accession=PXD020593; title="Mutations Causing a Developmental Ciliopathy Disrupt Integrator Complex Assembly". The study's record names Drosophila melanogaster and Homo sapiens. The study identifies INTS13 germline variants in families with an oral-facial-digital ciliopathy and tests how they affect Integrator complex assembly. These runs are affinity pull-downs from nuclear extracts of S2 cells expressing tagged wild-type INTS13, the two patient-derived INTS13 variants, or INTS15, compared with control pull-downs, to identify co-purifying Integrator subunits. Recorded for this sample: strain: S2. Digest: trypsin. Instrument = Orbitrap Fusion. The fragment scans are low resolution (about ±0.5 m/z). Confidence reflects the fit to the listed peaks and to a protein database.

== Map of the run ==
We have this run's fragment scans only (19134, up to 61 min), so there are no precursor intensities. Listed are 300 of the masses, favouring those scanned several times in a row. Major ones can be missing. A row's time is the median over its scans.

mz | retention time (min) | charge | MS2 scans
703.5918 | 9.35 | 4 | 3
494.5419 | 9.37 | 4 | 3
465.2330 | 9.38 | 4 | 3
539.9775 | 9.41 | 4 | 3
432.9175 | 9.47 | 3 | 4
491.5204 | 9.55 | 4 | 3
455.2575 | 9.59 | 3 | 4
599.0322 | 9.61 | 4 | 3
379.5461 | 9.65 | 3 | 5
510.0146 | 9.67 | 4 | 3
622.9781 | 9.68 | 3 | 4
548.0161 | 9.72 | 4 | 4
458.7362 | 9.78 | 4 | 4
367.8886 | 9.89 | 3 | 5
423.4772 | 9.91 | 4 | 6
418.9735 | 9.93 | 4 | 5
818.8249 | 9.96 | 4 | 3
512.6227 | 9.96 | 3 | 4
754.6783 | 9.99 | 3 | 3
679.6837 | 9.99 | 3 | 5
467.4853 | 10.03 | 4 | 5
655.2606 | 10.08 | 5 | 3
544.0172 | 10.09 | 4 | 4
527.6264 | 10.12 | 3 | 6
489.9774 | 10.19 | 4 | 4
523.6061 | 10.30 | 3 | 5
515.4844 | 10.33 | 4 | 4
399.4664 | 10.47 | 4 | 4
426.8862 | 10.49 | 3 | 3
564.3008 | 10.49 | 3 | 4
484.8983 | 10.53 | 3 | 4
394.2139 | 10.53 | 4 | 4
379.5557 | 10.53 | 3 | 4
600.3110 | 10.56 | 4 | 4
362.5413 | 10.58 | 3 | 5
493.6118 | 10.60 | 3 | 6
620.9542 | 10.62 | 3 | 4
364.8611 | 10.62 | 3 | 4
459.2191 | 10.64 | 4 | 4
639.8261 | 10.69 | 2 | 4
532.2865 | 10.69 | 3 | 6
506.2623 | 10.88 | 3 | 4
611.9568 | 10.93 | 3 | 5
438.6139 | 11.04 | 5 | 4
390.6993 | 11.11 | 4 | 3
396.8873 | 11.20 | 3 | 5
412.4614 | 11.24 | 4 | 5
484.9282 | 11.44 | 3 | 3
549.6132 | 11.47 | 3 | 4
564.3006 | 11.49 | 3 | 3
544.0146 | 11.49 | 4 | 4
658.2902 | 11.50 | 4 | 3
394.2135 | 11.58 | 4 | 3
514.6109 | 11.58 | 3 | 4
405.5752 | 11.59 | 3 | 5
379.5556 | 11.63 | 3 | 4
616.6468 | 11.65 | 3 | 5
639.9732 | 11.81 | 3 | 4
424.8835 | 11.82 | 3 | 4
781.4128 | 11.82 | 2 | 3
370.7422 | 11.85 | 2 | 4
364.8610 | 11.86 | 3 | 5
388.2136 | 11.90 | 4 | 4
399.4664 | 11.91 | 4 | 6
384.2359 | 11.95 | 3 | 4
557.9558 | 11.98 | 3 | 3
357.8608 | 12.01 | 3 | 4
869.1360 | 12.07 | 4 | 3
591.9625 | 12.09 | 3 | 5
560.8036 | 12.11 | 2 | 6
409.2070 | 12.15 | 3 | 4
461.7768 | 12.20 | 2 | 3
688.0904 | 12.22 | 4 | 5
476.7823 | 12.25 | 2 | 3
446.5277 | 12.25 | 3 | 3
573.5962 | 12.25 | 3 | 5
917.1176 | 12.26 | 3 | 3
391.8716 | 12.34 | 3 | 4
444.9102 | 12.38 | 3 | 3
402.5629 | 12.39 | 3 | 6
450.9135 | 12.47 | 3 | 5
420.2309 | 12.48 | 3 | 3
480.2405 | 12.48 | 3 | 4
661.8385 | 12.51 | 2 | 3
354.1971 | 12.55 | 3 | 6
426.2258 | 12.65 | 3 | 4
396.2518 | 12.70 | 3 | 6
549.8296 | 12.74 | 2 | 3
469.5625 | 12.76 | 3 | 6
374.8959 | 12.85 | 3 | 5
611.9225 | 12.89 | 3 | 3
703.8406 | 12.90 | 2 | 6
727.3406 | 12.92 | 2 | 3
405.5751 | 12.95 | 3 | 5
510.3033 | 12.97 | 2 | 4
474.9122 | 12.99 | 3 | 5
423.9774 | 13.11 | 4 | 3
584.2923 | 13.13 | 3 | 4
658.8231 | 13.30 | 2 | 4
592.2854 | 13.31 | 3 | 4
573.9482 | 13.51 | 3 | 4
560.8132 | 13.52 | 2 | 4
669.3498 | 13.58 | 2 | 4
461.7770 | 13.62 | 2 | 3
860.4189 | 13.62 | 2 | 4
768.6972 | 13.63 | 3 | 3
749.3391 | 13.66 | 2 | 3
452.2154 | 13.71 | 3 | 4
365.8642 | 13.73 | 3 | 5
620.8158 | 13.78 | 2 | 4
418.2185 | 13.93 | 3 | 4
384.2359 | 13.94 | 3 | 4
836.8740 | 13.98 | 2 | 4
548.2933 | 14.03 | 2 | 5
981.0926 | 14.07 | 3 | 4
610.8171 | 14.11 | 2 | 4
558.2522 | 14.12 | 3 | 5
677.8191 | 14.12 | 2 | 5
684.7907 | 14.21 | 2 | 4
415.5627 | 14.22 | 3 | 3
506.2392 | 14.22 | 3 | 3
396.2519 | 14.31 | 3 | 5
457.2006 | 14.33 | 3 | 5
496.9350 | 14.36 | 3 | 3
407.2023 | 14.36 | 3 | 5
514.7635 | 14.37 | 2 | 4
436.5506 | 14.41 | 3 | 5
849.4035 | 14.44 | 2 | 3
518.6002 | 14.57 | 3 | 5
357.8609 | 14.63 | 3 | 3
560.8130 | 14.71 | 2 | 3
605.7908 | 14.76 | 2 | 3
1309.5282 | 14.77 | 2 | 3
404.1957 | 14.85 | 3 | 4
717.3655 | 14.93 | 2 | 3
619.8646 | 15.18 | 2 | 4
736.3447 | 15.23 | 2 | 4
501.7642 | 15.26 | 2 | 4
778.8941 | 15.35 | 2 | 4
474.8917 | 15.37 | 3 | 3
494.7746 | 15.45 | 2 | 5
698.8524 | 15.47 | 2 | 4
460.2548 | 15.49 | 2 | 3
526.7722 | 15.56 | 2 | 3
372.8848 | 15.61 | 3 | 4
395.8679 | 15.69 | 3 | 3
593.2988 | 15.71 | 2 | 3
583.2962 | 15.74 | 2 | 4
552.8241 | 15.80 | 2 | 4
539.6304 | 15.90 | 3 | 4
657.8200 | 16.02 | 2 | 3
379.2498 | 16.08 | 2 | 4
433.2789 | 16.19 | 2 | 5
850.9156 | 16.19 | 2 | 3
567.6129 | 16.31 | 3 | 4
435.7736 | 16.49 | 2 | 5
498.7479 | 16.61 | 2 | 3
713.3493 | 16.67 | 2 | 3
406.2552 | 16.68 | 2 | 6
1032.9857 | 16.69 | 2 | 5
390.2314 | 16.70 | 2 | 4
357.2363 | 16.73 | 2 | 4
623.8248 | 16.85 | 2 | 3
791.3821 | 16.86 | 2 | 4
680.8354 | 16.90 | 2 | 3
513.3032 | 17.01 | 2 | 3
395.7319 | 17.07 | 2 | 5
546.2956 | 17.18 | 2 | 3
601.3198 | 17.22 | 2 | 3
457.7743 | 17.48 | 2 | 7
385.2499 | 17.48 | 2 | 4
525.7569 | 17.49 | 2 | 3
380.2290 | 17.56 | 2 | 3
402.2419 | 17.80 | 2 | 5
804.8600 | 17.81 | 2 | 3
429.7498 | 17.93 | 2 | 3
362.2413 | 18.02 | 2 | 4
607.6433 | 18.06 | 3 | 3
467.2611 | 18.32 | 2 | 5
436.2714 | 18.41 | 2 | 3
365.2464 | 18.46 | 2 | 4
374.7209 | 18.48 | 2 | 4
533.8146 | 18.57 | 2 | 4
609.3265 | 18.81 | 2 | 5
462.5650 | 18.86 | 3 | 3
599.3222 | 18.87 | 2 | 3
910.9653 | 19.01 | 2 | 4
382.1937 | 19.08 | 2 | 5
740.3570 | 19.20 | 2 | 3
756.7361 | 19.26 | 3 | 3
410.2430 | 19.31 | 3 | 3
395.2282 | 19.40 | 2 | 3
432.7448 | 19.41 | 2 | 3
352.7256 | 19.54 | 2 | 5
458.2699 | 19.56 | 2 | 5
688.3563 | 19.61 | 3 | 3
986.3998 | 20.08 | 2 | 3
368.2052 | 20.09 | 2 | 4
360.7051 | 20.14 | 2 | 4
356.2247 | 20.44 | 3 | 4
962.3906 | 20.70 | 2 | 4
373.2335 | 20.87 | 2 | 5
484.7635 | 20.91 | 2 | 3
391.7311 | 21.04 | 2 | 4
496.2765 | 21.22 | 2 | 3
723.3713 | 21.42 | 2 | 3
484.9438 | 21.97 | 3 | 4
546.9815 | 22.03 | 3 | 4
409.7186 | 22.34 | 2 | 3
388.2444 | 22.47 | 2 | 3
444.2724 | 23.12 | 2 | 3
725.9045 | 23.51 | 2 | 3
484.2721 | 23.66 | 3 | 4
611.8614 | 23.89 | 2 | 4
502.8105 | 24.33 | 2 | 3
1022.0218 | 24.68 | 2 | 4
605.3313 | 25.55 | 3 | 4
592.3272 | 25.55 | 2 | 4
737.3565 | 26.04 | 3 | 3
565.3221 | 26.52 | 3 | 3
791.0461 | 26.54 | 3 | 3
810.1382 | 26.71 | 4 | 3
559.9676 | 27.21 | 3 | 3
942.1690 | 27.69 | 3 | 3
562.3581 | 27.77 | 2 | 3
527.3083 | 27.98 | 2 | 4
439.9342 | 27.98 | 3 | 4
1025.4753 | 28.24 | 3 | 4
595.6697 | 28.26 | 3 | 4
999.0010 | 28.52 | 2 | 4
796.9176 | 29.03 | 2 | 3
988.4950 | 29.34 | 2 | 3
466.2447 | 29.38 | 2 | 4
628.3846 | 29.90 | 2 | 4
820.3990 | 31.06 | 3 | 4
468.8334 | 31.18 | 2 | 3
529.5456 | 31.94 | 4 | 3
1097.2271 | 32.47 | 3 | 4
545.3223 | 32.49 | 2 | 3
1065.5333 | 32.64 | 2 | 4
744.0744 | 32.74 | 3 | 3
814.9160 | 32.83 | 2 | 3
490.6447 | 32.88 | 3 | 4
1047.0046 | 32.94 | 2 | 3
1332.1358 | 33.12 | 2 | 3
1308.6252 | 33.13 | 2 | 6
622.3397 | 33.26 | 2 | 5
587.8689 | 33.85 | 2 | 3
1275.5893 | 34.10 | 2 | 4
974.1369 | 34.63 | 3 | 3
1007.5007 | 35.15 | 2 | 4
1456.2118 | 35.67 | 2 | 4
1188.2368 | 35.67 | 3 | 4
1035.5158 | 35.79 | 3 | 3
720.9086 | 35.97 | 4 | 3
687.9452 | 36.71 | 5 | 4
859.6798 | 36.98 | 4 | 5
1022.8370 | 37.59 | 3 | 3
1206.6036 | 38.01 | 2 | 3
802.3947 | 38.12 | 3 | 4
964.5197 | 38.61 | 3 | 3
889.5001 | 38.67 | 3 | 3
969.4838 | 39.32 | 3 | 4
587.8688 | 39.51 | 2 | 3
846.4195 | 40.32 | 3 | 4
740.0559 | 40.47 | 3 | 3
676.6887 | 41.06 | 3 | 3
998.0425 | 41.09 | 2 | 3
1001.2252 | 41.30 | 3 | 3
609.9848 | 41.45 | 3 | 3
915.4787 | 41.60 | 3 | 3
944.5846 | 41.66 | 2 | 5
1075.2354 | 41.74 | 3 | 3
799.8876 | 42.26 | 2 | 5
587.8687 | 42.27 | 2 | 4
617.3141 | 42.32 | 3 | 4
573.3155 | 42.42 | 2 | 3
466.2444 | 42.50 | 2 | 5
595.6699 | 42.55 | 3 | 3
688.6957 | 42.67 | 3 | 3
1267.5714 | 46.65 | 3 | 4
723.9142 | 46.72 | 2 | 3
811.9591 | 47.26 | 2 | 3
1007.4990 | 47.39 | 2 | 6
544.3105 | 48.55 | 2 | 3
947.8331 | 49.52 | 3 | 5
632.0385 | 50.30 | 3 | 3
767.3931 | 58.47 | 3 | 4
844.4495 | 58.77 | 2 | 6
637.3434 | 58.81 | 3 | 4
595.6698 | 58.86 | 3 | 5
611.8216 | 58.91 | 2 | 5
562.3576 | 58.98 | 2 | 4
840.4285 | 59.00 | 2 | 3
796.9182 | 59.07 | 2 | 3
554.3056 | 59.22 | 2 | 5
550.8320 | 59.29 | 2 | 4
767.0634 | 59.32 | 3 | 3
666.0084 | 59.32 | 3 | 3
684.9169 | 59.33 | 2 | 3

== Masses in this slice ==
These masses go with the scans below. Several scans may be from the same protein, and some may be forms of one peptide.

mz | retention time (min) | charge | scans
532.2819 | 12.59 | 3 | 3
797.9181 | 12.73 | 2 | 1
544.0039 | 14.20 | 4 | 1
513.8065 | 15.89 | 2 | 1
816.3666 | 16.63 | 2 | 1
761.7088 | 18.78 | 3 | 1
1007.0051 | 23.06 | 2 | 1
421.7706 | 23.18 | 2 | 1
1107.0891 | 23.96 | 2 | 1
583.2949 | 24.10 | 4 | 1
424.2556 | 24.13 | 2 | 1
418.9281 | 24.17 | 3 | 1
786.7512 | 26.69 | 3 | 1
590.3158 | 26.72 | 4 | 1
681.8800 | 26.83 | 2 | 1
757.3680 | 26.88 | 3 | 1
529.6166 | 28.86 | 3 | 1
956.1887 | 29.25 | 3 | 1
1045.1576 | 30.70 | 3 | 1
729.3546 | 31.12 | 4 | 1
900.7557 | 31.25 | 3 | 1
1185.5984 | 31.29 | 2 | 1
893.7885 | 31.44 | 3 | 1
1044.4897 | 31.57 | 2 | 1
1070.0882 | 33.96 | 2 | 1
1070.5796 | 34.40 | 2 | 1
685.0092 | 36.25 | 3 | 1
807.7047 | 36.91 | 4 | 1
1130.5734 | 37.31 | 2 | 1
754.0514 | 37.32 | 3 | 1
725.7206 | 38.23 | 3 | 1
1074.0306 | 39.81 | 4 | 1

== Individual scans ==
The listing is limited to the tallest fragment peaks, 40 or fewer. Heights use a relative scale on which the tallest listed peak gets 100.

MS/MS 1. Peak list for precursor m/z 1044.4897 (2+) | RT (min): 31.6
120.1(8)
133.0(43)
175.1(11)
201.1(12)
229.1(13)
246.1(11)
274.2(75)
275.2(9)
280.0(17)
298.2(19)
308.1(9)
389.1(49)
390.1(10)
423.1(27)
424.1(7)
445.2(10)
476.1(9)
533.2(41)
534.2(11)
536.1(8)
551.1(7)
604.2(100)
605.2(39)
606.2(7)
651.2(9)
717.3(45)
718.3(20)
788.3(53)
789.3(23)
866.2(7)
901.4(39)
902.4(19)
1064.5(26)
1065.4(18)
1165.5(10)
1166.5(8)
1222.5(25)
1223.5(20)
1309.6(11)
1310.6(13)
Match: DLC(cam)FDQSGTYLAIAGSDVR, confident, 99%
Protein: Pre-mRNA-processing factor 19 (Prp19, Q7KLW9)
Annotation: 175.1 -> y1 +R, 274.2 -> y2 +V, 476.1 -> y4 +SD, 533.2 -> y5 +G, 604.2 -> y6 +A, 717.3 -> y7 +I, 788.3 -> y8 +A, 901.4 -> y9 +L, 1064.5 -> y10 +Y, 1165.5 -> y11 +T, 1222.5 -> y12 +G, 1309.6 -> y13 +S, 229.1 -> b2 +DL, 536.1 -> b4 +C(cam)F, 651.2 -> b5 +D, 866.2 -> b7 +QS, 201.1 -> a2, 389.1 -> y3 or b3, 120.1 -> imm F, 534.2 -> y5 M+1, 605.2 -> y6 M+1, 718.3 -> y7 M+1, 789.3 -> y8 M+1, 902.4 -> y9 M+1, 1065.4 -> y10 M+1, 1166.5 -> y11 M+1, 1223.5 -> y12 M+1

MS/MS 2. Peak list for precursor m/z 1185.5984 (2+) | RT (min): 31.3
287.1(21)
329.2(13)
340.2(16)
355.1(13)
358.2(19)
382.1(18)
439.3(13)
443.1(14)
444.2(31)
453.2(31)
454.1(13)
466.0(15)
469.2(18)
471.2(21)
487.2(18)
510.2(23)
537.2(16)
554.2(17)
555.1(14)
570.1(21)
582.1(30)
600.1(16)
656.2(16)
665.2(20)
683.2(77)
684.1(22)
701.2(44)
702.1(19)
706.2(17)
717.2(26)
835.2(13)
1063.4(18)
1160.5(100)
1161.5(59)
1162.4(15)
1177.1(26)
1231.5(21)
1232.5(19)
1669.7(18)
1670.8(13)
Match: IGTGAAETPVIEAPPMEFDSPLK, probable, 90%
Protein: Negative elongation factor B (NELF-B, Q9Y113)
Annotation: 444.2 -> y4, 706.2 -> y6 +FD, 835.2 -> y7 +E, 1063.4 -> y9 +PM, 1160.5 -> y10 +P, 1231.5 -> y11 +A, 1669.7 -> y15, 329.2 -> b4, 471.2 -> b6 +AA, 600.1 -> b7 +E, 701.2 -> b8 +T, 340.2 -> y3-17, 382.1 -> b5-18, 453.2 -> b6-18, 582.1 -> b7-18, 683.2 -> b8-18, 443.1 -> a6, 454.1 -> b6-18 M+1, 684.1 -> b8-18 M+1, 702.1 -> b8 M+1, 1161.5 -> y10 M+1, 1232.5 -> y11 M+1, 1670.8 -> y15 M+1

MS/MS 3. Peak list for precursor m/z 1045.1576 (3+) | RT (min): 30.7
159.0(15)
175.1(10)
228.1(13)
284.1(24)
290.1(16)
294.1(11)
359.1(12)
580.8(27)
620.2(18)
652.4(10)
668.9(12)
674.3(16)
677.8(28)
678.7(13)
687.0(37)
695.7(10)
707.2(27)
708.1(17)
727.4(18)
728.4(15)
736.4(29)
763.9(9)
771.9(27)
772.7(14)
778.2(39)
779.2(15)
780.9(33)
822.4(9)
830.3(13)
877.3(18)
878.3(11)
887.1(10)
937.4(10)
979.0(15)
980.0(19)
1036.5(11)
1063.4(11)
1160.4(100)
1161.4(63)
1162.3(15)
Match: QTFADSSHAGSITSVAVQWPWVASGGTDDR, probable, 90%
Protein: LD30439p (Dmel\CG12608, Q9VXW3)
Annotation: 175.1 -> y1 +R, 290.1 -> y2 +D, 620.2 -> y6, 707.2 -> y7 +S, 778.2 -> y8 +A, 877.3 -> y9 +V, 1063.4 -> y10 +W, 1160.4 -> y11 +P, 580.8 -> y11^2, 652.4 -> b13^2, 695.7 -> b14^2 +S, 780.9 -> b16^2 +VA, 830.3 -> b17^2 +V, 359.1 -> b3-18, 687.0 -> b14-18^2, 736.4 -> b15-18^2, 771.9 -> b16-18^2, 159.0 -> imm W, 779.2 -> y8 M+1, 878.3 -> y9 M+1, 1161.4 -> y11 M+1

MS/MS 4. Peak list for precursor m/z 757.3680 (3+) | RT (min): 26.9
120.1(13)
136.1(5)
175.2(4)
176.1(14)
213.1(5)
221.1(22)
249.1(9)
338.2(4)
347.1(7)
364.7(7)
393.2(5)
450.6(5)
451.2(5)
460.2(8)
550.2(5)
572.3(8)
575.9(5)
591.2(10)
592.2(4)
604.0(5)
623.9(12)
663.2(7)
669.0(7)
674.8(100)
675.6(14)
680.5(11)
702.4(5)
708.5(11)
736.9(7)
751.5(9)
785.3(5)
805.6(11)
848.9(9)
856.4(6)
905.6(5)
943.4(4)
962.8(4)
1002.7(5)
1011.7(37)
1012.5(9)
Match: FTPDLSHLLSGSDDGHMIATR, confident, 99%
Protein: LD30439p (Dmel\CG12608, Q9VXW3)
Annotation: 175.2 -> y1 +R, 347.1 -> y3 +AT, 460.2 -> y4 +I, 591.2 -> y5 +M, 364.7 -> y6^2 +H, 785.3 -> y7 +G, 393.2 -> y7^2, 450.6 -> y8^2 +D, 623.9 -> y12^2, 680.5 -> y13^2 +L, 736.9 -> y14^2 +L, 805.6 -> y15^2 +H, 848.9 -> y16^2 +S, 905.6 -> y17^2 +L, 1011.7 -> y19^2 +PD, 674.8 -> y19^3, 708.5 -> y20^3 +T, 249.1 -> b2 +FT, 575.9 -> b11-18^2, 221.1 -> a2, 751.5 -> precursor-18^3, 120.1 -> imm F, 592.2 -> y5 M+1

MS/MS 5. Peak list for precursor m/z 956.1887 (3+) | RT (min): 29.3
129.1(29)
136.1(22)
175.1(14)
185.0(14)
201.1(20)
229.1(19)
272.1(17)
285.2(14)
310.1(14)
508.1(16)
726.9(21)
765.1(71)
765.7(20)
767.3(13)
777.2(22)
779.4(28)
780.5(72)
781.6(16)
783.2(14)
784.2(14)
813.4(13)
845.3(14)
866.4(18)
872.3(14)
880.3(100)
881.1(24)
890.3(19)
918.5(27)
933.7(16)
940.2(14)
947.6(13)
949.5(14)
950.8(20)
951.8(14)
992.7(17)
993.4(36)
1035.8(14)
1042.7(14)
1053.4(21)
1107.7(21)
Match: DLPSIKEVIEVDPSAGPKPLTIQEYK, probable, 90%
Protein: ORF1 (sORF, Q8I7Q4)
Annotation: 310.1 -> y2 +YK, 765.1 -> y14^2, 872.3 -> y16^2 +VD, 993.4 -> y18^2 +IE, 1042.7 -> y19^2 +V, 880.3 -> y24^3, 229.1 -> b2 +DL, 129.1 -> y1-18, 201.1 -> a2, 136.1 -> imm Y

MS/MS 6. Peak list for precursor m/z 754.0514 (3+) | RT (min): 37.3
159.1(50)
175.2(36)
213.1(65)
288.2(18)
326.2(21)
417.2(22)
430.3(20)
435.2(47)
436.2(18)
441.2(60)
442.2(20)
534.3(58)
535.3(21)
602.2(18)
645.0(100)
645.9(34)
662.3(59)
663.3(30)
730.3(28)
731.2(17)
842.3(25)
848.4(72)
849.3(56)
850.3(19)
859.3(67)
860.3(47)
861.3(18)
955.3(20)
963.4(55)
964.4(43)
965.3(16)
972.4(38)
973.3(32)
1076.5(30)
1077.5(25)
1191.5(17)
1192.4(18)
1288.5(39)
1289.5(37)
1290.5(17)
Match: APFTANQEIPDLDWQVFLR, confident, 99%
Protein: Replication factor C subunit 3 (RfC38, Q7KLW6)
Annotation: 175.2 -> y1 +R, 288.2 -> y2 +L, 435.2 -> y3 +F, 534.3 -> y4 +V, 662.3 -> y5 +Q, 848.4 -> y6 +W, 963.4 -> y7 +D, 1076.5 -> y8 +L, 1191.5 -> y9 +D, 1288.5 -> y10 +P, 645.0 -> y10^2, 417.2 -> b4, 602.2 -> b6 +AN, 730.3 -> b7 +Q, 859.3 -> b8 +E, 430.3 -> b8^2, 972.4 -> b9 +I, 842.3 -> b8-17, 955.3 -> b9-17, 159.1 -> imm W, 436.2 -> y3 M+1, 663.3 -> y5 M+1, 731.2 -> b7 M+1, 860.3 -> b8 M+1, 1077.5 -> y8 M+1, 1289.5 -> y10 M+1

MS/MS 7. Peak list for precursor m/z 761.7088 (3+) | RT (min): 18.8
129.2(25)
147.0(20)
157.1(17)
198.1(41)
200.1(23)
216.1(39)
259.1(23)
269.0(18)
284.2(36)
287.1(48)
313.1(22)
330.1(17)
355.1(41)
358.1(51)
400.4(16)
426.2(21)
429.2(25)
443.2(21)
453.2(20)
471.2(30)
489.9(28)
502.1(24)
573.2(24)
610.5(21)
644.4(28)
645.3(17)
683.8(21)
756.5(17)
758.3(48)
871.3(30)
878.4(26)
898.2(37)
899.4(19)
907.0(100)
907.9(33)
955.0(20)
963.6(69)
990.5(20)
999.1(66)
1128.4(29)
Match: ASGAALGGENAQQEQLNAAFAHK, confident, 99%
Protein: Dynamin associated protein 160, isoform D (Dap160, M9ND00)
Annotation: 147.0 -> y1 +K, 284.2 -> y2 +H, 355.1 -> y3 +A, 502.1 -> y4 +F, 573.2 -> y5 +A, 644.4 -> y6 +A, 758.3 -> y7 +N, 871.3 -> y8 +L, 1128.4 -> y10 +EQ, 878.4 -> y16^2, 907.0 -> y17^2 +G, 963.6 -> y18^2 +L, 999.1 -> y19^2 +A, 216.1 -> b3 +ASG, 287.1 -> b4 +A, 358.1 -> b5 +A, 471.2 -> b6 +L, 129.2 -> y1-18, 198.1 -> b3-18, 269.0 -> b4-18, 453.2 -> b6-18, 259.1 -> a4, 330.1 -> a5, 443.2 -> a6

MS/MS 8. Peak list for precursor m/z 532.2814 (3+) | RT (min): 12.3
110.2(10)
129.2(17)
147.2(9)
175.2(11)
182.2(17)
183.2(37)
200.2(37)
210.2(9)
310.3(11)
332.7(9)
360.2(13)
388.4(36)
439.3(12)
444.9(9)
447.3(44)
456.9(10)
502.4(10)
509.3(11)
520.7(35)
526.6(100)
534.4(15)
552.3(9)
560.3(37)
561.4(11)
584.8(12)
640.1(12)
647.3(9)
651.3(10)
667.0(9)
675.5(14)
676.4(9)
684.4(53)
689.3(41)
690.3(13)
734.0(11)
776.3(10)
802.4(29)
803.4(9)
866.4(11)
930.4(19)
Match: QVAQTHQIEISGQR, confident, 99%
Protein: Replication factor C subunit 3 (RfC38, Q7KLW6)
Annotation: 175.2 -> y1 +R, 360.2 -> y3 +GQ, 447.3 -> y4 +S, 560.3 -> y5 +I, 689.3 -> y6 +E, 802.4 -> y7 +I, 930.4 -> y8 +Q, 534.4 -> y9^2 +H, 584.8 -> y10^2 +T, 684.4 -> y12^2 +AQ, 734.0 -> y13^2 +V, 388.4 -> b7-18^2, 444.9 -> b8-18^2, 509.3 -> b9-18^2, 200.2 -> a2, 456.9 -> y12^3 or y8-18^2, 647.3 -> b6-18 or b12^2, 526.6 -> precursor-18^3, 561.4 -> y5 M+1, 690.3 -> y6 M+1, 803.4 -> y7 M+1

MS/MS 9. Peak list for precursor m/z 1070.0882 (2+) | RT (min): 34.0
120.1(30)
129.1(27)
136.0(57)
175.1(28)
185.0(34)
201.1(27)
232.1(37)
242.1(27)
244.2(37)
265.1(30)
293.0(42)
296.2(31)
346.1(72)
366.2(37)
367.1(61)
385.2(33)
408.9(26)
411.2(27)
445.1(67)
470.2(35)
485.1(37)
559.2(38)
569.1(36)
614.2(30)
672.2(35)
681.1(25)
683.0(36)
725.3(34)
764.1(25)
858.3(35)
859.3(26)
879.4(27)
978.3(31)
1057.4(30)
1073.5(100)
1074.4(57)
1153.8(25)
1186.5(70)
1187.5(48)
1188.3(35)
Match: LALSLGGNQVLNTWNLVNGR, confident, 99%
Protein: a variant or close relative of LD30439p (Dmel\CG12608, Q9VXW3)
Annotation: 175.1 -> y1 +R, 232.1 -> y2 +G, 346.1 -> y3 +N, 445.1 -> y4 +V, 672.2 -> y6 +NL, 858.3 -> y7 +W, 1073.5 -> y9 +NT, 1186.5 -> y10 +L, 764.1 -> y13^2 +NQV, 978.3 -> y18^2, 185.0 -> b2 +LA, 385.2 -> b4 +LS, 367.1 -> b4-18, 1074.4 -> y9 M+1, 1187.5 -> y10 M+1

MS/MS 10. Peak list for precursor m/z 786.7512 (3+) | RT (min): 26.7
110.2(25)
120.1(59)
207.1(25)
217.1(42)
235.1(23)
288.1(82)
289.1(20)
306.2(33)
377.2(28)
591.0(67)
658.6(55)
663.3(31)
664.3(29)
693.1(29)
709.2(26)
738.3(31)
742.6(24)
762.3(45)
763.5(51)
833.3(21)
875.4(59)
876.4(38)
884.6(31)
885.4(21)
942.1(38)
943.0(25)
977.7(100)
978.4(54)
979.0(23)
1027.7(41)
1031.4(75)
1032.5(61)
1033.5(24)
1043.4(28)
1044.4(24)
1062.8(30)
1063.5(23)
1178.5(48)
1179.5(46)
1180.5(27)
Match: FSAVADKNPLHFGVIVC(cam)SLGAR, confident, 99%
Protein: FACT complex subunit spt16 (dre4, Q8IRG6)
Annotation: 663.3 -> y6, 762.3 -> y7 +V, 875.4 -> y8 +I, 1031.4 -> y10 +GV, 1178.5 -> y11 +F, 658.6 -> y12^2 +H, 763.5 -> y14^2 +PL, 884.6 -> y16^2 +KN, 942.1 -> y17^2 +D, 977.7 -> y18^2 +A, 1062.8 -> y20^2 +AV, 235.1 -> b2 +FS, 306.2 -> b3 +A, 833.3 -> b8, 1043.4 -> b10 +PL, 693.1 -> b13^2 +HFG, 742.6 -> b14^2 +V, 217.1 -> b2-18, 288.1 -> b3-18, 207.1 -> a2, 377.2 -> a4, 591.0 -> b11^2 or b6, 110.2 -> imm H, 120.1 -> imm F, 876.4 -> y8 M+1, 1032.5 -> y10 M+1

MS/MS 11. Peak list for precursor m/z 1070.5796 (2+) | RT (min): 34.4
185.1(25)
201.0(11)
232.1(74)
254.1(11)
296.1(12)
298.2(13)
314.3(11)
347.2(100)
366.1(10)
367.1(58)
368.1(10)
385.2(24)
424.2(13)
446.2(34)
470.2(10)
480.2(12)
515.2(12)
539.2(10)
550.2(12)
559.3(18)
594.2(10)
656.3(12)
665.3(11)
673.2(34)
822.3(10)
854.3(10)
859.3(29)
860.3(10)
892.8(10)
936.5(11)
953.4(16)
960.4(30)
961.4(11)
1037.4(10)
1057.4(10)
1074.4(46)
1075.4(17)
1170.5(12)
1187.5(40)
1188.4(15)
Match: LALSLGGDQVLNTWNLVNGR, probable, 90%
Protein: LD30439p (Dmel\CG12608, Q9VXW3)
Annotation: 232.1 -> y2 +GR, 185.1 -> b2 +LA, 298.2 -> b3 +L, 385.2 -> b4 +S, 367.1 -> b4-18, 480.2 -> b5-18, 936.5 -> b10-18, 470.2 -> a5, 594.2 -> b7-18 or y10^2, 368.1 -> b4-18 M+1

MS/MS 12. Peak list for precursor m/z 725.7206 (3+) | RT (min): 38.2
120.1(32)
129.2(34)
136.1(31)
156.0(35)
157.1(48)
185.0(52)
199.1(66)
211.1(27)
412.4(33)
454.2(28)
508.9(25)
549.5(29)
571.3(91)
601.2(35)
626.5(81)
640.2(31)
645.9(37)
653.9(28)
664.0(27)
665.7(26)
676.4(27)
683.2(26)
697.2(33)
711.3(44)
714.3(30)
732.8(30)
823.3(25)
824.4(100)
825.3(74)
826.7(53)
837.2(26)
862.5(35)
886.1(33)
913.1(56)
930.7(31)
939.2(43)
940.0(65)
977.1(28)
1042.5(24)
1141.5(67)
Match: LPDVTGGLAPLPSAGDLFNALH, probable, 90%
Protein: Uncharacterized protein, isoform A (Dmel\CG9018, Q9W039)
Annotation: 156.0 -> y1 +H, 454.2 -> y4 +NAL, 601.2 -> y5 +F, 714.3 -> y6 +L, 1141.5 -> y11, 571.3 -> y11^2, 676.4 -> y13^2 +PL, 211.1 -> b2 +LP, 640.2 -> b7, 824.4 -> b9 +LA, 508.9 -> b11-18^2, 120.1 -> imm F

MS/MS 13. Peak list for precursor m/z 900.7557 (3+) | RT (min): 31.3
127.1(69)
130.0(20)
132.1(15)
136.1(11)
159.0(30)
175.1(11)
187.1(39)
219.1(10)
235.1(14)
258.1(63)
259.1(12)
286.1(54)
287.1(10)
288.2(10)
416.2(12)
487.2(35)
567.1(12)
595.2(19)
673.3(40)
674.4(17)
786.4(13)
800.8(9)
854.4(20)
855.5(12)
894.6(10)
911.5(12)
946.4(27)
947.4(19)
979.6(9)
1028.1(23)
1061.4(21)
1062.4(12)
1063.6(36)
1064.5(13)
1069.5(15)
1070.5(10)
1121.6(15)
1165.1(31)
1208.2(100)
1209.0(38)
Match: VWSSDAPHPQEEYLDC(cam)LWAQIR, confident, 99%
Protein: Nuclear cap-binding protein subunit 1 (Cbp80, Q7K4N3)
Annotation: 175.1 -> y1 +R, 288.2 -> y2 +I, 416.2 -> y3 +Q, 487.2 -> y4 +A, 673.3 -> y5 +W, 786.4 -> y6 +L, 946.4 -> y7 +C(cam), 1061.4 -> y8 +D, 979.6 -> y15^2, 1028.1 -> y16^2 +P, 1063.6 -> y17^2 +A, 1208.2 -> y20^2 +SSD, 286.1 -> b2 +VW, 187.1 -> b3^2 +S, 258.1 -> a2, 136.1 -> imm Y, 159.0 -> imm W, 674.4 -> y5 M+1, 947.4 -> y7 M+1, 1062.4 -> y8 M+1

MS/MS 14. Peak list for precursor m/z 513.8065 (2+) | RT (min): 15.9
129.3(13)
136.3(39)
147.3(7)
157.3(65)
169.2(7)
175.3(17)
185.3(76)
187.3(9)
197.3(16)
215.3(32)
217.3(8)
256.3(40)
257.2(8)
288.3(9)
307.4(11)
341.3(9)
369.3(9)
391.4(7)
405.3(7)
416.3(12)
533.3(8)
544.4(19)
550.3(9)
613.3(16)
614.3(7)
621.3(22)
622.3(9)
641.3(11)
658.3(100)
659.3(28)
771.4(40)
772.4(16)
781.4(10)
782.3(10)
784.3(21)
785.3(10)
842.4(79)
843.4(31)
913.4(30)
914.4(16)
Match: LAAINQQLR, confident, 99%
Protein: ORF1 (sORF, Q8I7Q4)
Annotation: 175.3 -> y1 +R, 288.3 -> y2 +L, 416.3 -> y3 +Q, 544.4 -> y4 +Q, 658.3 -> y5 +N, 771.4 -> y6 +I, 842.4 -> y7 +A, 913.4 -> y8 +A, 185.3 -> b2 +LA, 256.3 -> b3 +A, 369.3 -> b4 +I, 641.3 -> y5-17, 157.3 -> a2, 659.3 -> y5 M+1, 772.4 -> y6 M+1, 843.4 -> y7 M+1, 914.4 -> y8 M+1

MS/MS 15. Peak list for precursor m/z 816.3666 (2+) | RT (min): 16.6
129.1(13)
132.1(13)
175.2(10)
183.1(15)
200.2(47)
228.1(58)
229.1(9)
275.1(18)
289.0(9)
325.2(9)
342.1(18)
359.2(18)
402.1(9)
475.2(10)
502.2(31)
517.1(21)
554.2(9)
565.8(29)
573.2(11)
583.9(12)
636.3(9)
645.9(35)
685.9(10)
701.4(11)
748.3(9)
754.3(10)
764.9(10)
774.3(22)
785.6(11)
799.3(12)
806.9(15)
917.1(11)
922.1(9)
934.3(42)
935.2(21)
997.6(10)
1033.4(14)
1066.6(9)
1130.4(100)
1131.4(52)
Match: NLNC(cam)PVC(cam)QEDLNR, confident, 99%
Protein: E3 ubiquitin-protein transferase MAEA (Kaz, Q8MSB1)
Annotation: 289.0 -> y2 +NR, 402.1 -> y3 +L, 517.1 -> y4 +D, 774.3 -> y6 +QE, 934.3 -> y7 +C(cam), 1033.4 -> y8 +V, 1130.4 -> y9 +P, 565.8 -> y9^2, 645.9 -> y10^2 +C(cam), 228.1 -> b2 +NL, 342.1 -> b3 +N, 502.2 -> b4 +C(cam), 325.2 -> b3-17, 200.2 -> a2, 935.2 -> y7 M+1, 1131.4 -> y9 M+1

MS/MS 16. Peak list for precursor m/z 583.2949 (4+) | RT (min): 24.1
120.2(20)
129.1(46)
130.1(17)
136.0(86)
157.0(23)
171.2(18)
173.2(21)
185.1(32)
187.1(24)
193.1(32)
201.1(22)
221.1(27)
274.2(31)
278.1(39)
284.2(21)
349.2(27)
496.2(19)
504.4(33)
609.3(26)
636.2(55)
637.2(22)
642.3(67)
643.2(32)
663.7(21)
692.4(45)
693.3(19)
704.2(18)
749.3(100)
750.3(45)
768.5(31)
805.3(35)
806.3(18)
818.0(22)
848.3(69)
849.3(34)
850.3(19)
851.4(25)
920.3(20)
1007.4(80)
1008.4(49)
Match: NLDHGVLVVGYGVSDYPNFHK, confident, 99%
Protein: Cathepsin F (CtsF, Q9VN93)
Annotation: 284.2 -> y2 +HK, 642.3 -> y5 +PNF, 805.3 -> y6 +Y, 920.3 -> y7 +D, 1007.4 -> y8 +S, 504.4 -> y8^2, 663.7 -> y11^2 +YGV, 692.4 -> y12^2 +G, 636.2 -> b6, 749.3 -> b7 +L, 848.3 -> b8 or y15^2, 120.2 -> imm F, 136.0 -> imm Y, 637.2 -> b6 M+1, 643.2 -> y5 M+1, 750.3 -> b7 M+1, 806.3 -> y6 M+1, 1008.4 -> y8 M+1

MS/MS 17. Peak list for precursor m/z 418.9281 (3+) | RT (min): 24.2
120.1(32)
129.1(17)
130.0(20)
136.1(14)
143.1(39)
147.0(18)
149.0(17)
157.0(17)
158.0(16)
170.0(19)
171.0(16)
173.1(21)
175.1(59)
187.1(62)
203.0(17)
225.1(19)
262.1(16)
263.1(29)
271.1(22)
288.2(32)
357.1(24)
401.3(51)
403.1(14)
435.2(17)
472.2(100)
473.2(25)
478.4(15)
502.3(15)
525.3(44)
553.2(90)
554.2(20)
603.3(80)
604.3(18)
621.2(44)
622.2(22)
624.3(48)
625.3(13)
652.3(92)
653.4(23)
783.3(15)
Match: SLRPVVMAILR, confident, 99%
Protein: Negative elongation factor B (NELF-B, Q9Y113)
Annotation: 175.1 -> y1 +R, 288.2 -> y2 +L, 472.2 -> y4 +AI, 603.3 -> y5 +M, 357.1 -> b3 +SLR, 553.2 -> b5 +PV, 652.3 -> b6 +V, 783.3 -> b7 +M, 157.0 -> y1-18, 271.1 -> y2-17, 173.1 -> a2, 401.3 -> y3 or y7^2, 473.2 -> y4 M+1, 554.2 -> b5 M+1, 604.3 -> y5 M+1, 653.4 -> b6 M+1

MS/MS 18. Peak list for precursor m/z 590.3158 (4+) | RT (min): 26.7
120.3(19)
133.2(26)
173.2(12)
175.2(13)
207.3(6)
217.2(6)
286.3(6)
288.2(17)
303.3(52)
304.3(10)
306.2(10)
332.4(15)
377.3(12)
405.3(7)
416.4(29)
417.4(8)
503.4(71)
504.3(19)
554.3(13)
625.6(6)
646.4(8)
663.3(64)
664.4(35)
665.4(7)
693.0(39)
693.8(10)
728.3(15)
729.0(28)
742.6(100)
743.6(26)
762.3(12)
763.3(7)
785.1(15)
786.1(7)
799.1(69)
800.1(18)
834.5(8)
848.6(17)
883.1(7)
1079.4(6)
Same neutral mass as scan 10, at another charge and at about the same time. Recurring here: that scan's b3, b13^2, b14^2, y6 and y7.
Match: FSAVADKNPLHFGVIVC(cam)SLGAR, confident, 99%
Protein: FACT complex subunit spt16 (dre4, Q8IRG6)
Annotation: 175.2 -> y1 +R, 303.3 -> y3 +GA, 416.4 -> y4 +L, 503.4 -> y5 +S, 663.3 -> y6 +C(cam), 332.4 -> y6^2, 762.3 -> y7 +V, 306.2 -> b3 +FSA, 405.3 -> b4 +V, 693.0 -> b13^2, 742.6 -> b14^2 +V, 799.1 -> b15^2 +I, 848.6 -> b16^2 +V, 729.0 -> b21^3, 286.3 -> y3-17, 646.4 -> y6-17, 217.2 -> b2-18, 288.2 -> b3-18, 207.3 -> a2, 377.3 -> a4, 504.3 -> y5 M+1, 763.3 -> y7 M+1

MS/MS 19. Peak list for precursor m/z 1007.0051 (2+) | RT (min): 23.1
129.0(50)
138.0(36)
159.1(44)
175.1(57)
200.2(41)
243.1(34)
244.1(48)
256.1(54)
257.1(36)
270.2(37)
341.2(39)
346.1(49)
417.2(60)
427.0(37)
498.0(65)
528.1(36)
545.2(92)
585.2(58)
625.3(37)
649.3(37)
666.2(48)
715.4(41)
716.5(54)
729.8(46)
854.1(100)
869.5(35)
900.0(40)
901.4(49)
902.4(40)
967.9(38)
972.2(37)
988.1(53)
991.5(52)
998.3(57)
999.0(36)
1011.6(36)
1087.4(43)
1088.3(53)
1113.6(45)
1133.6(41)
Match: APSIESVNQGEWAVQAAQK, confident, 99%
Protein: Dynamin associated protein 160, isoform D (Dap160, M9ND00)
Annotation: 346.1 -> y3 +AQK, 417.2 -> y4 +A, 545.2 -> y5 +Q, 715.4 -> y7 +AV, 901.4 -> y8 +W, 1087.4 -> y10 +GE, 256.1 -> b3 +APS, 498.0 -> b5 +IE, 585.2 -> b6 +S, 129.0 -> y1-18, 998.3 -> precursor-18^2, 159.1 -> imm W

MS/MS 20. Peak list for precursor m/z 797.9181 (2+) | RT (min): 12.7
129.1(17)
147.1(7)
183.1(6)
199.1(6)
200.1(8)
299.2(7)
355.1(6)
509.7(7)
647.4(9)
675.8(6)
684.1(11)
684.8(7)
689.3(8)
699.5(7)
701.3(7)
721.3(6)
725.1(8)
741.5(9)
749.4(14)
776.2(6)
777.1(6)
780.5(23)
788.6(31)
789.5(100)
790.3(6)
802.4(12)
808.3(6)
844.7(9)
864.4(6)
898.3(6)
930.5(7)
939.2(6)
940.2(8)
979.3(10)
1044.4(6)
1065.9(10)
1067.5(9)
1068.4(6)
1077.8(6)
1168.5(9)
Same neutral mass as scan 8, in a different charge state and at about the same time. The peaks in common include scan 8's y6, y7 and y8.
Match: QVAQTHQIEISGQR, confident, 98%
Protein: Replication factor C subunit 3 (RfC38, Q7KLW6)
Annotation: 689.3 -> y6, 802.4 -> y7 +I, 930.5 -> y8 +Q, 1067.5 -> y9 +H, 1168.5 -> y10 +T, 299.2 -> b3 +QVA, 776.2 -> b7-17, 200.1 -> a2, 788.6 -> precursor-18^2, 1068.4 -> y9 M+1

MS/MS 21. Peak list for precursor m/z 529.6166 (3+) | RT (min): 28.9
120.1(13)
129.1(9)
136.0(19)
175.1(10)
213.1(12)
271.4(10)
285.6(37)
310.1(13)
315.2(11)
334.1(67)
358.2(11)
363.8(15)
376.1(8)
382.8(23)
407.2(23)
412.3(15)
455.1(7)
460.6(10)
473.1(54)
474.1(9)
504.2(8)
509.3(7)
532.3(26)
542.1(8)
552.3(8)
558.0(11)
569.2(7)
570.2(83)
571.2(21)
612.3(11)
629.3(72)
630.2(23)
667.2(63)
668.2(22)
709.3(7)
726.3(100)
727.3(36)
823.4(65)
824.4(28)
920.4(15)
Match: DPYPPPPPPPPFLR, confident, 99%
Protein: RNA-binding protein lark (lark, Q94901)
Annotation: 175.1 -> y1 +R, 532.3 -> y4 +PFL, 629.3 -> y5 +P, 315.2 -> y5^2, 726.3 -> y6 +P, 363.8 -> y6^2, 823.4 -> y7 +P, 412.3 -> y7^2, 920.4 -> y8 +P, 460.6 -> y8^2, 509.3 -> y9^2 +P, 558.0 -> y10^2 +P, 213.1 -> b2 +DP, 376.1 -> b3 +Y, 473.1 -> b4 +P, 570.2 -> b5 +P, 285.6 -> b5^2, 667.2 -> b6 +P, 334.1 -> b6^2, 382.8 -> b7^2 +P, 612.3 -> y5-17, 709.3 -> y6-17, 358.2 -> b3-18, 455.1 -> b4-18, 552.3 -> b5-18, 542.1 -> a5, 120.1 -> imm F, 136.0 -> imm Y, 474.1 -> b4 M+1, 571.2 -> b5 M+1, 630.2 -> y5 M+1, 668.2 -> b6 M+1, 727.3 -> y6 M+1, 824.4 -> y7 M+1

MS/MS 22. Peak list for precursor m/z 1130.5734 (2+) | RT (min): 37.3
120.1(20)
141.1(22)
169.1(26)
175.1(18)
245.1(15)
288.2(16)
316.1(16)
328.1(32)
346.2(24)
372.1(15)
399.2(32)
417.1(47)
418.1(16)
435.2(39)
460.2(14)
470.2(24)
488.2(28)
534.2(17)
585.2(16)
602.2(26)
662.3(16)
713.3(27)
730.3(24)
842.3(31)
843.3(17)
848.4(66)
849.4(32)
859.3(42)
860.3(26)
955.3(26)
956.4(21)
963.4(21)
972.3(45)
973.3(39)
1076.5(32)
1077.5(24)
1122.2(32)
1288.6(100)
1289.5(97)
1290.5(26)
The same neutral mass as scan 6, in a different charge state and at about the same time. The peaks in common include that scan's y1, y3, y4, y5, y6, y7, y8 and y10.
Match: APFTANQEIPDLDWQVFLR, confident, 99%
Protein: Replication factor C subunit 3 (RfC38, Q7KLW6)
Annotation: 175.1 -> y1 +R, 435.2 -> y3 +FL, 534.2 -> y4 +V, 662.3 -> y5 +Q, 848.4 -> y6 +W, 963.4 -> y7 +D, 1076.5 -> y8 +L, 1288.6 -> y10 +PD, 169.1 -> b2 +AP, 316.1 -> b3 +F, 417.1 -> b4 +T, 488.2 -> b5 +A, 602.2 -> b6 +N, 730.3 -> b7 +Q, 859.3 -> b8 +E, 972.3 -> b9 +I, 399.2 -> b4-18, 470.2 -> b5-18, 585.2 -> b6-17, 713.3 -> b7-17, 842.3 -> b8-17, 955.3 -> b9-17, 141.1 -> a2, 460.2 -> a5, 288.2 -> y2 or a3, 120.1 -> imm F, 843.3 -> b8-17 M+1, 849.4 -> y6 M+1, 860.3 -> b8 M+1, 1077.5 -> y8 M+1, 1289.5 -> y10 M+1

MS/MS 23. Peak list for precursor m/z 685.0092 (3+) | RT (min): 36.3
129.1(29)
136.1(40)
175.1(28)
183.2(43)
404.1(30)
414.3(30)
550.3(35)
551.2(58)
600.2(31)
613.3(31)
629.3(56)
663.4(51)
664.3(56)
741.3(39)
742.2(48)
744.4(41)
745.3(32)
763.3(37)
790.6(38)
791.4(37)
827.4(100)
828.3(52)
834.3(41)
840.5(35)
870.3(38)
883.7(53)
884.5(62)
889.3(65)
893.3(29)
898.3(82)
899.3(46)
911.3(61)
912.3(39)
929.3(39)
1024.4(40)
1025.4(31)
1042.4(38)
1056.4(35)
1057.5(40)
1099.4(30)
Match: FEHVDISTIIAYLM(ox)C(cam)PK, confident, 99%
Protein: FACT complex subunit spt16 (dre4, Q8IRG6)
Annotation: 404.1 -> y3 +C(cam)PK, 551.2 -> y4 +M(ox), 664.3 -> y5 +L, 827.4 -> y6 +Y, 898.3 -> y7 +A, 613.3 -> y10^2 +TII, 889.3 -> y15^2, 741.3 -> b6, 929.3 -> b8 +ST, 1042.4 -> b9 +I, 129.1 -> y1-18, 136.1 -> imm Y, 899.3 -> y7 M+1

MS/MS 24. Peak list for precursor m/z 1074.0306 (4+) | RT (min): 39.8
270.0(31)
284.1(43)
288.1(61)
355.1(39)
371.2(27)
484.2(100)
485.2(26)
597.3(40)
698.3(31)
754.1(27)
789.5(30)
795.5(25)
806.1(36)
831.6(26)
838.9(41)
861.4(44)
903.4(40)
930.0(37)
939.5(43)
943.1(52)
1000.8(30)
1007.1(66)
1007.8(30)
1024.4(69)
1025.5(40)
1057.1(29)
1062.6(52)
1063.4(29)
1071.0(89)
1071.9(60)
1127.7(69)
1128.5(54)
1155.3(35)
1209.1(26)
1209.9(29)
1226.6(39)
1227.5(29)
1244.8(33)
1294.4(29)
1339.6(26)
Match: ESALTTIEHSGPAPDAVEAYIQESSVASILAMYYTLHTAR, confident, 99%
Protein: Negative elongation factor B (NELF-B, Q9Y113)
Annotation: 484.2 -> y4, 597.3 -> y5 +L, 698.3 -> y6 +T, 861.4 -> y7 +Y, 1024.4 -> y8 +Y, 1226.6 -> y10 +AM, 1339.6 -> y11 +L, 1007.1 -> y18^2, 1071.0 -> y19^2 +Q, 1127.7 -> y20^2 +I, 1209.1 -> y21^2 +Y, 1244.8 -> y22^2 +A, 1000.8 -> y27^3, 288.1 -> b3 +ESA, 754.1 -> b15^2, 789.5 -> b16^2 +A, 838.9 -> b17^2 +V, 903.4 -> b18^2 +E, 485.2 -> y4 M+1, 1025.5 -> y8 M+1, 1227.5 -> y10 M+1

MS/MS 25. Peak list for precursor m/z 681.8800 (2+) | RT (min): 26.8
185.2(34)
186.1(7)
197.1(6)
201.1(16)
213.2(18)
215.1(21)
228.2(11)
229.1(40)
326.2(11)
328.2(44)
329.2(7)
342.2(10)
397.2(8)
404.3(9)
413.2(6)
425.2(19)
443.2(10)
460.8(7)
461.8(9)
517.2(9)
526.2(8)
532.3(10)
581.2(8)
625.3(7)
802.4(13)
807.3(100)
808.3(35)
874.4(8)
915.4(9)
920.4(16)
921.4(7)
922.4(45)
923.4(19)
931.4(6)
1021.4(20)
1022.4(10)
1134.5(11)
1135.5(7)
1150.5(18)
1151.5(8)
Match: LVDLPTVVESYK, confident, 99%
Protein: Transcription initiation factor TFIID subunit 7 (Taf7, Q9VHY5)
Annotation: 397.2 -> y3 +SYK, 526.2 -> y4 +E, 625.3 -> y5 +V, 922.4 -> y8 +PTV, 461.8 -> y8^2, 1150.5 -> y10 +DL, 213.2 -> b2 +LV, 328.2 -> b3 +D, 404.3 -> y7-18^2, 185.2 -> a2, 923.4 -> y8 M+1, 1151.5 -> y10 M+1

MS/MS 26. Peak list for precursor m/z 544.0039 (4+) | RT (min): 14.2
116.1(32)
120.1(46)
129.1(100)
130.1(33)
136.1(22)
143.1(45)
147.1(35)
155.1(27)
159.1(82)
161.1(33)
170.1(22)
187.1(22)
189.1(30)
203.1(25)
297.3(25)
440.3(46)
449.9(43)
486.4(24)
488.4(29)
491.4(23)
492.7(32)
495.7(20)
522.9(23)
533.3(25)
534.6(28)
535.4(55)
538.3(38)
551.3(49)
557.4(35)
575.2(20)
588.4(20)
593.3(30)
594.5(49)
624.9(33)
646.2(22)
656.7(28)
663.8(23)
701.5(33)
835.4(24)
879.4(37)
Match: STWETNKFNGEGGGDGGGFKK, probable, 90%
Protein: Nopp140, isoform E (Nopp140, M9PFZ1)
Annotation: 147.1 -> y1 +K, 593.3 -> y6, 297.3 -> y6^2, 879.4 -> y10, 440.3 -> y10^2, 533.3 -> y12^2 +GE, 663.8 -> y14^2 +FN, 835.4 -> y17^2 +TNK, 557.4 -> y17^3, 189.1 -> b2 +ST, 129.1 -> y1-18, 161.1 -> a2, 120.1 -> imm F, 159.1 -> imm W

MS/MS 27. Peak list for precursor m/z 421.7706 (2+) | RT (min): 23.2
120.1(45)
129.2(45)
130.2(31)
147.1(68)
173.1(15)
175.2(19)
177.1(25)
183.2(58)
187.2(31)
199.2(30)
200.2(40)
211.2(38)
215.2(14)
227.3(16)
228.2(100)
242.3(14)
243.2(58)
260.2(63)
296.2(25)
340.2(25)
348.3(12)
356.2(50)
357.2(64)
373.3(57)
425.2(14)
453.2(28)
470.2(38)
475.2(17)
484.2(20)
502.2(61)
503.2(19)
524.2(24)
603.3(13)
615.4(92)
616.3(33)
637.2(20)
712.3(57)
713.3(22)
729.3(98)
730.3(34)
Match: LNIELLK, probable, 95%
Protein: ORF1 (sORF, Q8I7Q4)
Annotation: 147.1 -> y1 +K, 260.2 -> y2 +L, 373.3 -> y3 +L, 502.2 -> y4 +E, 615.4 -> y5 +I, 729.3 -> y6 +N, 228.2 -> b2 +LN, 470.2 -> b4 +IE, 129.2 -> y1-18, 484.2 -> y4-18, 453.2 -> b4-17, 200.2 -> a2, 503.2 -> y4 M+1, 616.3 -> y5 M+1, 730.3 -> y6 M+1

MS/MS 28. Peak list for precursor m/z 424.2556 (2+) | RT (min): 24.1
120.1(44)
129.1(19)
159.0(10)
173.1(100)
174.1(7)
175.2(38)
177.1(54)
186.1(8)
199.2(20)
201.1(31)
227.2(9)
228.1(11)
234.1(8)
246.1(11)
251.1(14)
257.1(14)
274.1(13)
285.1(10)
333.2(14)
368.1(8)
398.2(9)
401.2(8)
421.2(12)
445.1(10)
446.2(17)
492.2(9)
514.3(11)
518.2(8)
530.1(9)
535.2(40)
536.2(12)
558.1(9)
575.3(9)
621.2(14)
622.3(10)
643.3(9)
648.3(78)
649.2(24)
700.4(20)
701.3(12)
Match: FGELLLR, probable, 90%
Protein: Nuclear hormone receptor FTZ-F1 beta (Hr39, Q05192)
Annotation: 175.2 -> y1 +R, 401.2 -> y3 +LL, 514.3 -> y4 +L, 643.3 -> y5 +E, 700.4 -> y6 +G, 177.1 -> a2, 701.3 -> y6 M+1

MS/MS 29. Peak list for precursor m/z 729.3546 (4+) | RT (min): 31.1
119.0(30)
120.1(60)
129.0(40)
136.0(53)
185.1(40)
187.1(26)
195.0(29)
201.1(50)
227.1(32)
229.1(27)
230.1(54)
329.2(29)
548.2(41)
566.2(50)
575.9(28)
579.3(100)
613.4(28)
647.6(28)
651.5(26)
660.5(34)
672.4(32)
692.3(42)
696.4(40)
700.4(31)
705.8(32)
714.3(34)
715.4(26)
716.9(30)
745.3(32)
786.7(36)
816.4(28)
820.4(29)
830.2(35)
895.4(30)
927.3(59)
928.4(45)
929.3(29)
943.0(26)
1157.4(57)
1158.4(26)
Match: TQLNEIC(cam)HVMALLAYPADAQAEHYR, probable, 90%
Protein: E3 ubiquitin-protein transferase MAEA (Kaz, Q8MSB1)
Annotation: 1157.4 -> y10, 579.3 -> y10^2, 696.4 -> y12^2 +AY, 820.4 -> y21^3, 230.1 -> b2 +TQ, 548.2 -> b9^2, 705.8 -> b12^2 +MAL, 229.1 -> b4^2 or y3-18^2, 136.0 -> imm Y, 1158.4 -> y10 M+1

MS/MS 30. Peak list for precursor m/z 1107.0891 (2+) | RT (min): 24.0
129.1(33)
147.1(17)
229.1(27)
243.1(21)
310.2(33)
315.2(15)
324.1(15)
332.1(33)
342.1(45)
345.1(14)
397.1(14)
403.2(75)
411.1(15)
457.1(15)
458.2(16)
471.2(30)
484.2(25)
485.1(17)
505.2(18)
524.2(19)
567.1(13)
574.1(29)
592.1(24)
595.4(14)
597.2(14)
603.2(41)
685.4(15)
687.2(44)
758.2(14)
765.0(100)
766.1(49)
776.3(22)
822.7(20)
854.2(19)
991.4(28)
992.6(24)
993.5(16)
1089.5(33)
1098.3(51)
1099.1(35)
Match: EVIEVDPSAGPKPLTIQEYK, probable, 90%
Protein: ORF1 (sORF, Q8I7Q4)
Annotation: 147.1 -> y1 +K, 310.2 -> y2 +Y, 567.1 -> y4 +QE, 991.4 -> y8, 765.0 -> y14^2, 822.7 -> y15^2 +D, 229.1 -> b2 +EV, 342.1 -> b3 +I, 471.2 -> b4 +E, 685.4 -> b6 +VD, 129.1 -> y1-18, 324.1 -> b3-18, 1098.3 -> precursor-18^2

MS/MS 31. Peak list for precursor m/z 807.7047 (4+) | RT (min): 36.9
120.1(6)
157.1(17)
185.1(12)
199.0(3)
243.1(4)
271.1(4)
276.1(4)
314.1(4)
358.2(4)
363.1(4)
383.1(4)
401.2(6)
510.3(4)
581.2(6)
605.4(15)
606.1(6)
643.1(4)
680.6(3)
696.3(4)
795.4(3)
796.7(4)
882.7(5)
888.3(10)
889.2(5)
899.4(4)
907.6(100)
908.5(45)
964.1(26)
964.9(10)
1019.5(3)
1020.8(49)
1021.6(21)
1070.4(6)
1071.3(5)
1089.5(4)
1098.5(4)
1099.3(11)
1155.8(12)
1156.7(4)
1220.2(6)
Match: AIESFQLENGVLLPSLRPMLPLLDLHGVR, confident, 99%
Protein: Negative elongation factor B (NELF-B, Q9Y113)
Annotation: 581.2 -> y5, 696.3 -> y6 +D, 1019.5 -> y9 +PLL, 510.3 -> y9^2, 907.6 -> y16^2, 605.4 -> y16^3, 964.1 -> y17^2 +L, 643.1 -> y17^3, 1020.8 -> y18^2 +L, 1070.4 -> y19^2 +V, 1098.5 -> y20^2 +G, 1155.8 -> y21^2 +N, 1220.2 -> y22^2 +E, 185.1 -> b2 +AI, 401.2 -> b4 +ES, 1089.5 -> b10, 888.3 -> y24-18^3, 383.1 -> b4-18, 157.1 -> a2 or y1-18, 120.1 -> imm F

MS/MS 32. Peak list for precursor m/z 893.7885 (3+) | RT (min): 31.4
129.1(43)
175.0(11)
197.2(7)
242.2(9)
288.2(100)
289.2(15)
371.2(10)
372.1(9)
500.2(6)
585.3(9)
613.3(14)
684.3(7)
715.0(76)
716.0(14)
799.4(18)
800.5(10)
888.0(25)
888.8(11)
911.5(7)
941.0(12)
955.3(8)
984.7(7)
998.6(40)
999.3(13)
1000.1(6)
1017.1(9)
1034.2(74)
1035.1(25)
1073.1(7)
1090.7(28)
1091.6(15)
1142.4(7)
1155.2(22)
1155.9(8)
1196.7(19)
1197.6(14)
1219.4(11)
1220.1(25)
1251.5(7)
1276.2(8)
Match: KLEEIASSFMDC(cam)RPTDLGLLDLR, confident, 99%
Protein: LD30439p (Dmel\CG12608, Q9VXW3)
Annotation: 175.0 -> y1 +R, 288.2 -> y2 +L, 799.4 -> y7, 715.0 -> y12^2, 911.5 -> y15^2 +FMD, 955.3 -> y16^2 +S, 998.6 -> y17^2 +S, 1034.2 -> y18^2 +A, 1090.7 -> y19^2 +I, 1155.2 -> y20^2 +E, 1219.4 -> y21^2 +E, 1276.2 -> y22^2 +L, 242.2 -> b2 +KL, 371.2 -> b3 +E, 500.2 -> b4 +E, 613.3 -> b5 +I, 684.3 -> b6 +A, 1251.5 -> b11, 941.0 -> b16^2, 1196.7 -> b21^2, 1017.1 -> b18-18^2, 585.3 -> a5, 888.0 -> precursor-18^3, 800.5 -> y7 M+1

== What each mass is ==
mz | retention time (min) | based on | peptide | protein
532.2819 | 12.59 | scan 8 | QVAQTHQIEISGQR | RfC38
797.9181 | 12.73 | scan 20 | QVAQTHQIEISGQR | RfC38
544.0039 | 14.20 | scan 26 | STWETNKFNGEGGGDGGGFKK | Nopp140
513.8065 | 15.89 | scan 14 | LAAINQQLR | sORF
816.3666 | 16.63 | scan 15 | NLNC(cam)PVC(cam)QEDLNR | Kaz
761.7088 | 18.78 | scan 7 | ASGAALGGENAQQEQLNAAFAHK | Dap160
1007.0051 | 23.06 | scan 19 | APSIESVNQGEWAVQAAQK | Dap160
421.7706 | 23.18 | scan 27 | LNIELLK | sORF
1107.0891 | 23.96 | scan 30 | EVIEVDPSAGPKPLTIQEYK | sORF
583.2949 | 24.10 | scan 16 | NLDHGVLVVGYGVSDYPNFHK | CtsF
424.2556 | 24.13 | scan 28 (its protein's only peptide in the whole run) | FGELLLR | Hr39 (rests on one peptide)
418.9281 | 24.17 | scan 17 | SLRPVVMAILR | NELF-B
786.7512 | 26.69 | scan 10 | FSAVADKNPLHFGVIVC(cam)SLGAR | dre4
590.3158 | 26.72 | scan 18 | FSAVADKNPLHFGVIVC(cam)SLGAR | dre4
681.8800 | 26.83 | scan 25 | LVDLPTVVESYK | Taf7
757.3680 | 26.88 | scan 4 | FTPDLSHLLSGSDDGHMIATR | LD30439p (Q9VXW3)
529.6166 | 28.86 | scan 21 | DPYPPPPPPPPFLR | lark
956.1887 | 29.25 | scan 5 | DLPSIKEVIEVDPSAGPKPLTIQEYK | sORF
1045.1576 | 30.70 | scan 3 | QTFADSSHAGSITSVAVQWPWVASGGTDDR | LD30439p (Q9VXW3)
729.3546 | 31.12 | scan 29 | TQLNEIC(cam)HVMALLAYPADAQAEHYR | Kaz
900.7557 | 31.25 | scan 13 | VWSSDAPHPQEEYLDC(cam)LWAQIR | Cbp80
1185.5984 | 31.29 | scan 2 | IGTGAAETPVIEAPPMEFDSPLK | NELF-B
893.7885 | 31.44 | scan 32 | KLEEIASSFMDC(cam)RPTDLGLLDLR | LD30439p (Q9VXW3)
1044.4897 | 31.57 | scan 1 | DLC(cam)FDQSGTYLAIAGSDVR | Prp19
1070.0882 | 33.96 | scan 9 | LALSLGGNQVLNTWNLVNGR | a variant or close relative of LD30439p (Q9VXW3)
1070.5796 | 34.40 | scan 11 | LALSLGGDQVLNTWNLVNGR | LD30439p (Q9VXW3)
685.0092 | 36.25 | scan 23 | FEHVDISTIIAYLM(ox)C(cam)PK | dre4
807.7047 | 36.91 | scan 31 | AIESFQLENGVLLPSLRPMLPLLDLHGVR | NELF-B
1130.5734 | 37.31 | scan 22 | APFTANQEIPDLDWQVFLR | RfC38
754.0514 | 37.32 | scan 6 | APFTANQEIPDLDWQVFLR | RfC38
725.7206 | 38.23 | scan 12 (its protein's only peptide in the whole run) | LPDVTGGLAPLPSAGDLFNALH | Uncharacterized protein, isoform A (Q9W039) (rests on one peptide)
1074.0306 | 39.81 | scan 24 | ESALTTIEHSGPAPDAVEAYIQESSVASILAMYYTLHTAR | NELF-B

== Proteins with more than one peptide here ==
- Scans 2, 17, 24 and 31: 4 peptides of Negative elongation factor B (NELF-B, Q9Y113). These scans cover residues 39-67, 117-127, 407-446 and 560-582 of its 594 residues.
- Scans 3, 4, 9, 11 and 32: 5 peptides of LD30439p (Dmel\CG12608, Q9VXW3) or of its close relatives.
- Scans 5, 14, 27 and 30: 4 peptides of ORF1 (sORF, Q8I7Q4). These scans cover residues 17-42, 69-75 and 90-98 of its 101 residues.
- Scans 6, 8, 20 and 22: 2 peptides of Replication factor C subunit 3 (RfC38, Q7KLW6). These scans cover residues 153-166 and 277-295 of its 395 residues.
- Scans 7 and 19: 2 peptides of Dynamin associated protein 160, isoform D (Dap160, M9ND00). These scans cover residues 174-192 and 529-551 of its 1190 residues.
- Scans 10, 18 and 23: 2 peptides of FACT complex subunit spt16 (dre4, Q8IRG6). These scans cover residues 160-176 and 258-279 of its 1083 residues.
- Scans 15 and 29: 2 peptides of E3 ubiquitin-protein transferase MAEA (Kaz, Q8MSB1). These scans cover residues 230-254 and 308-320 of its 394 residues.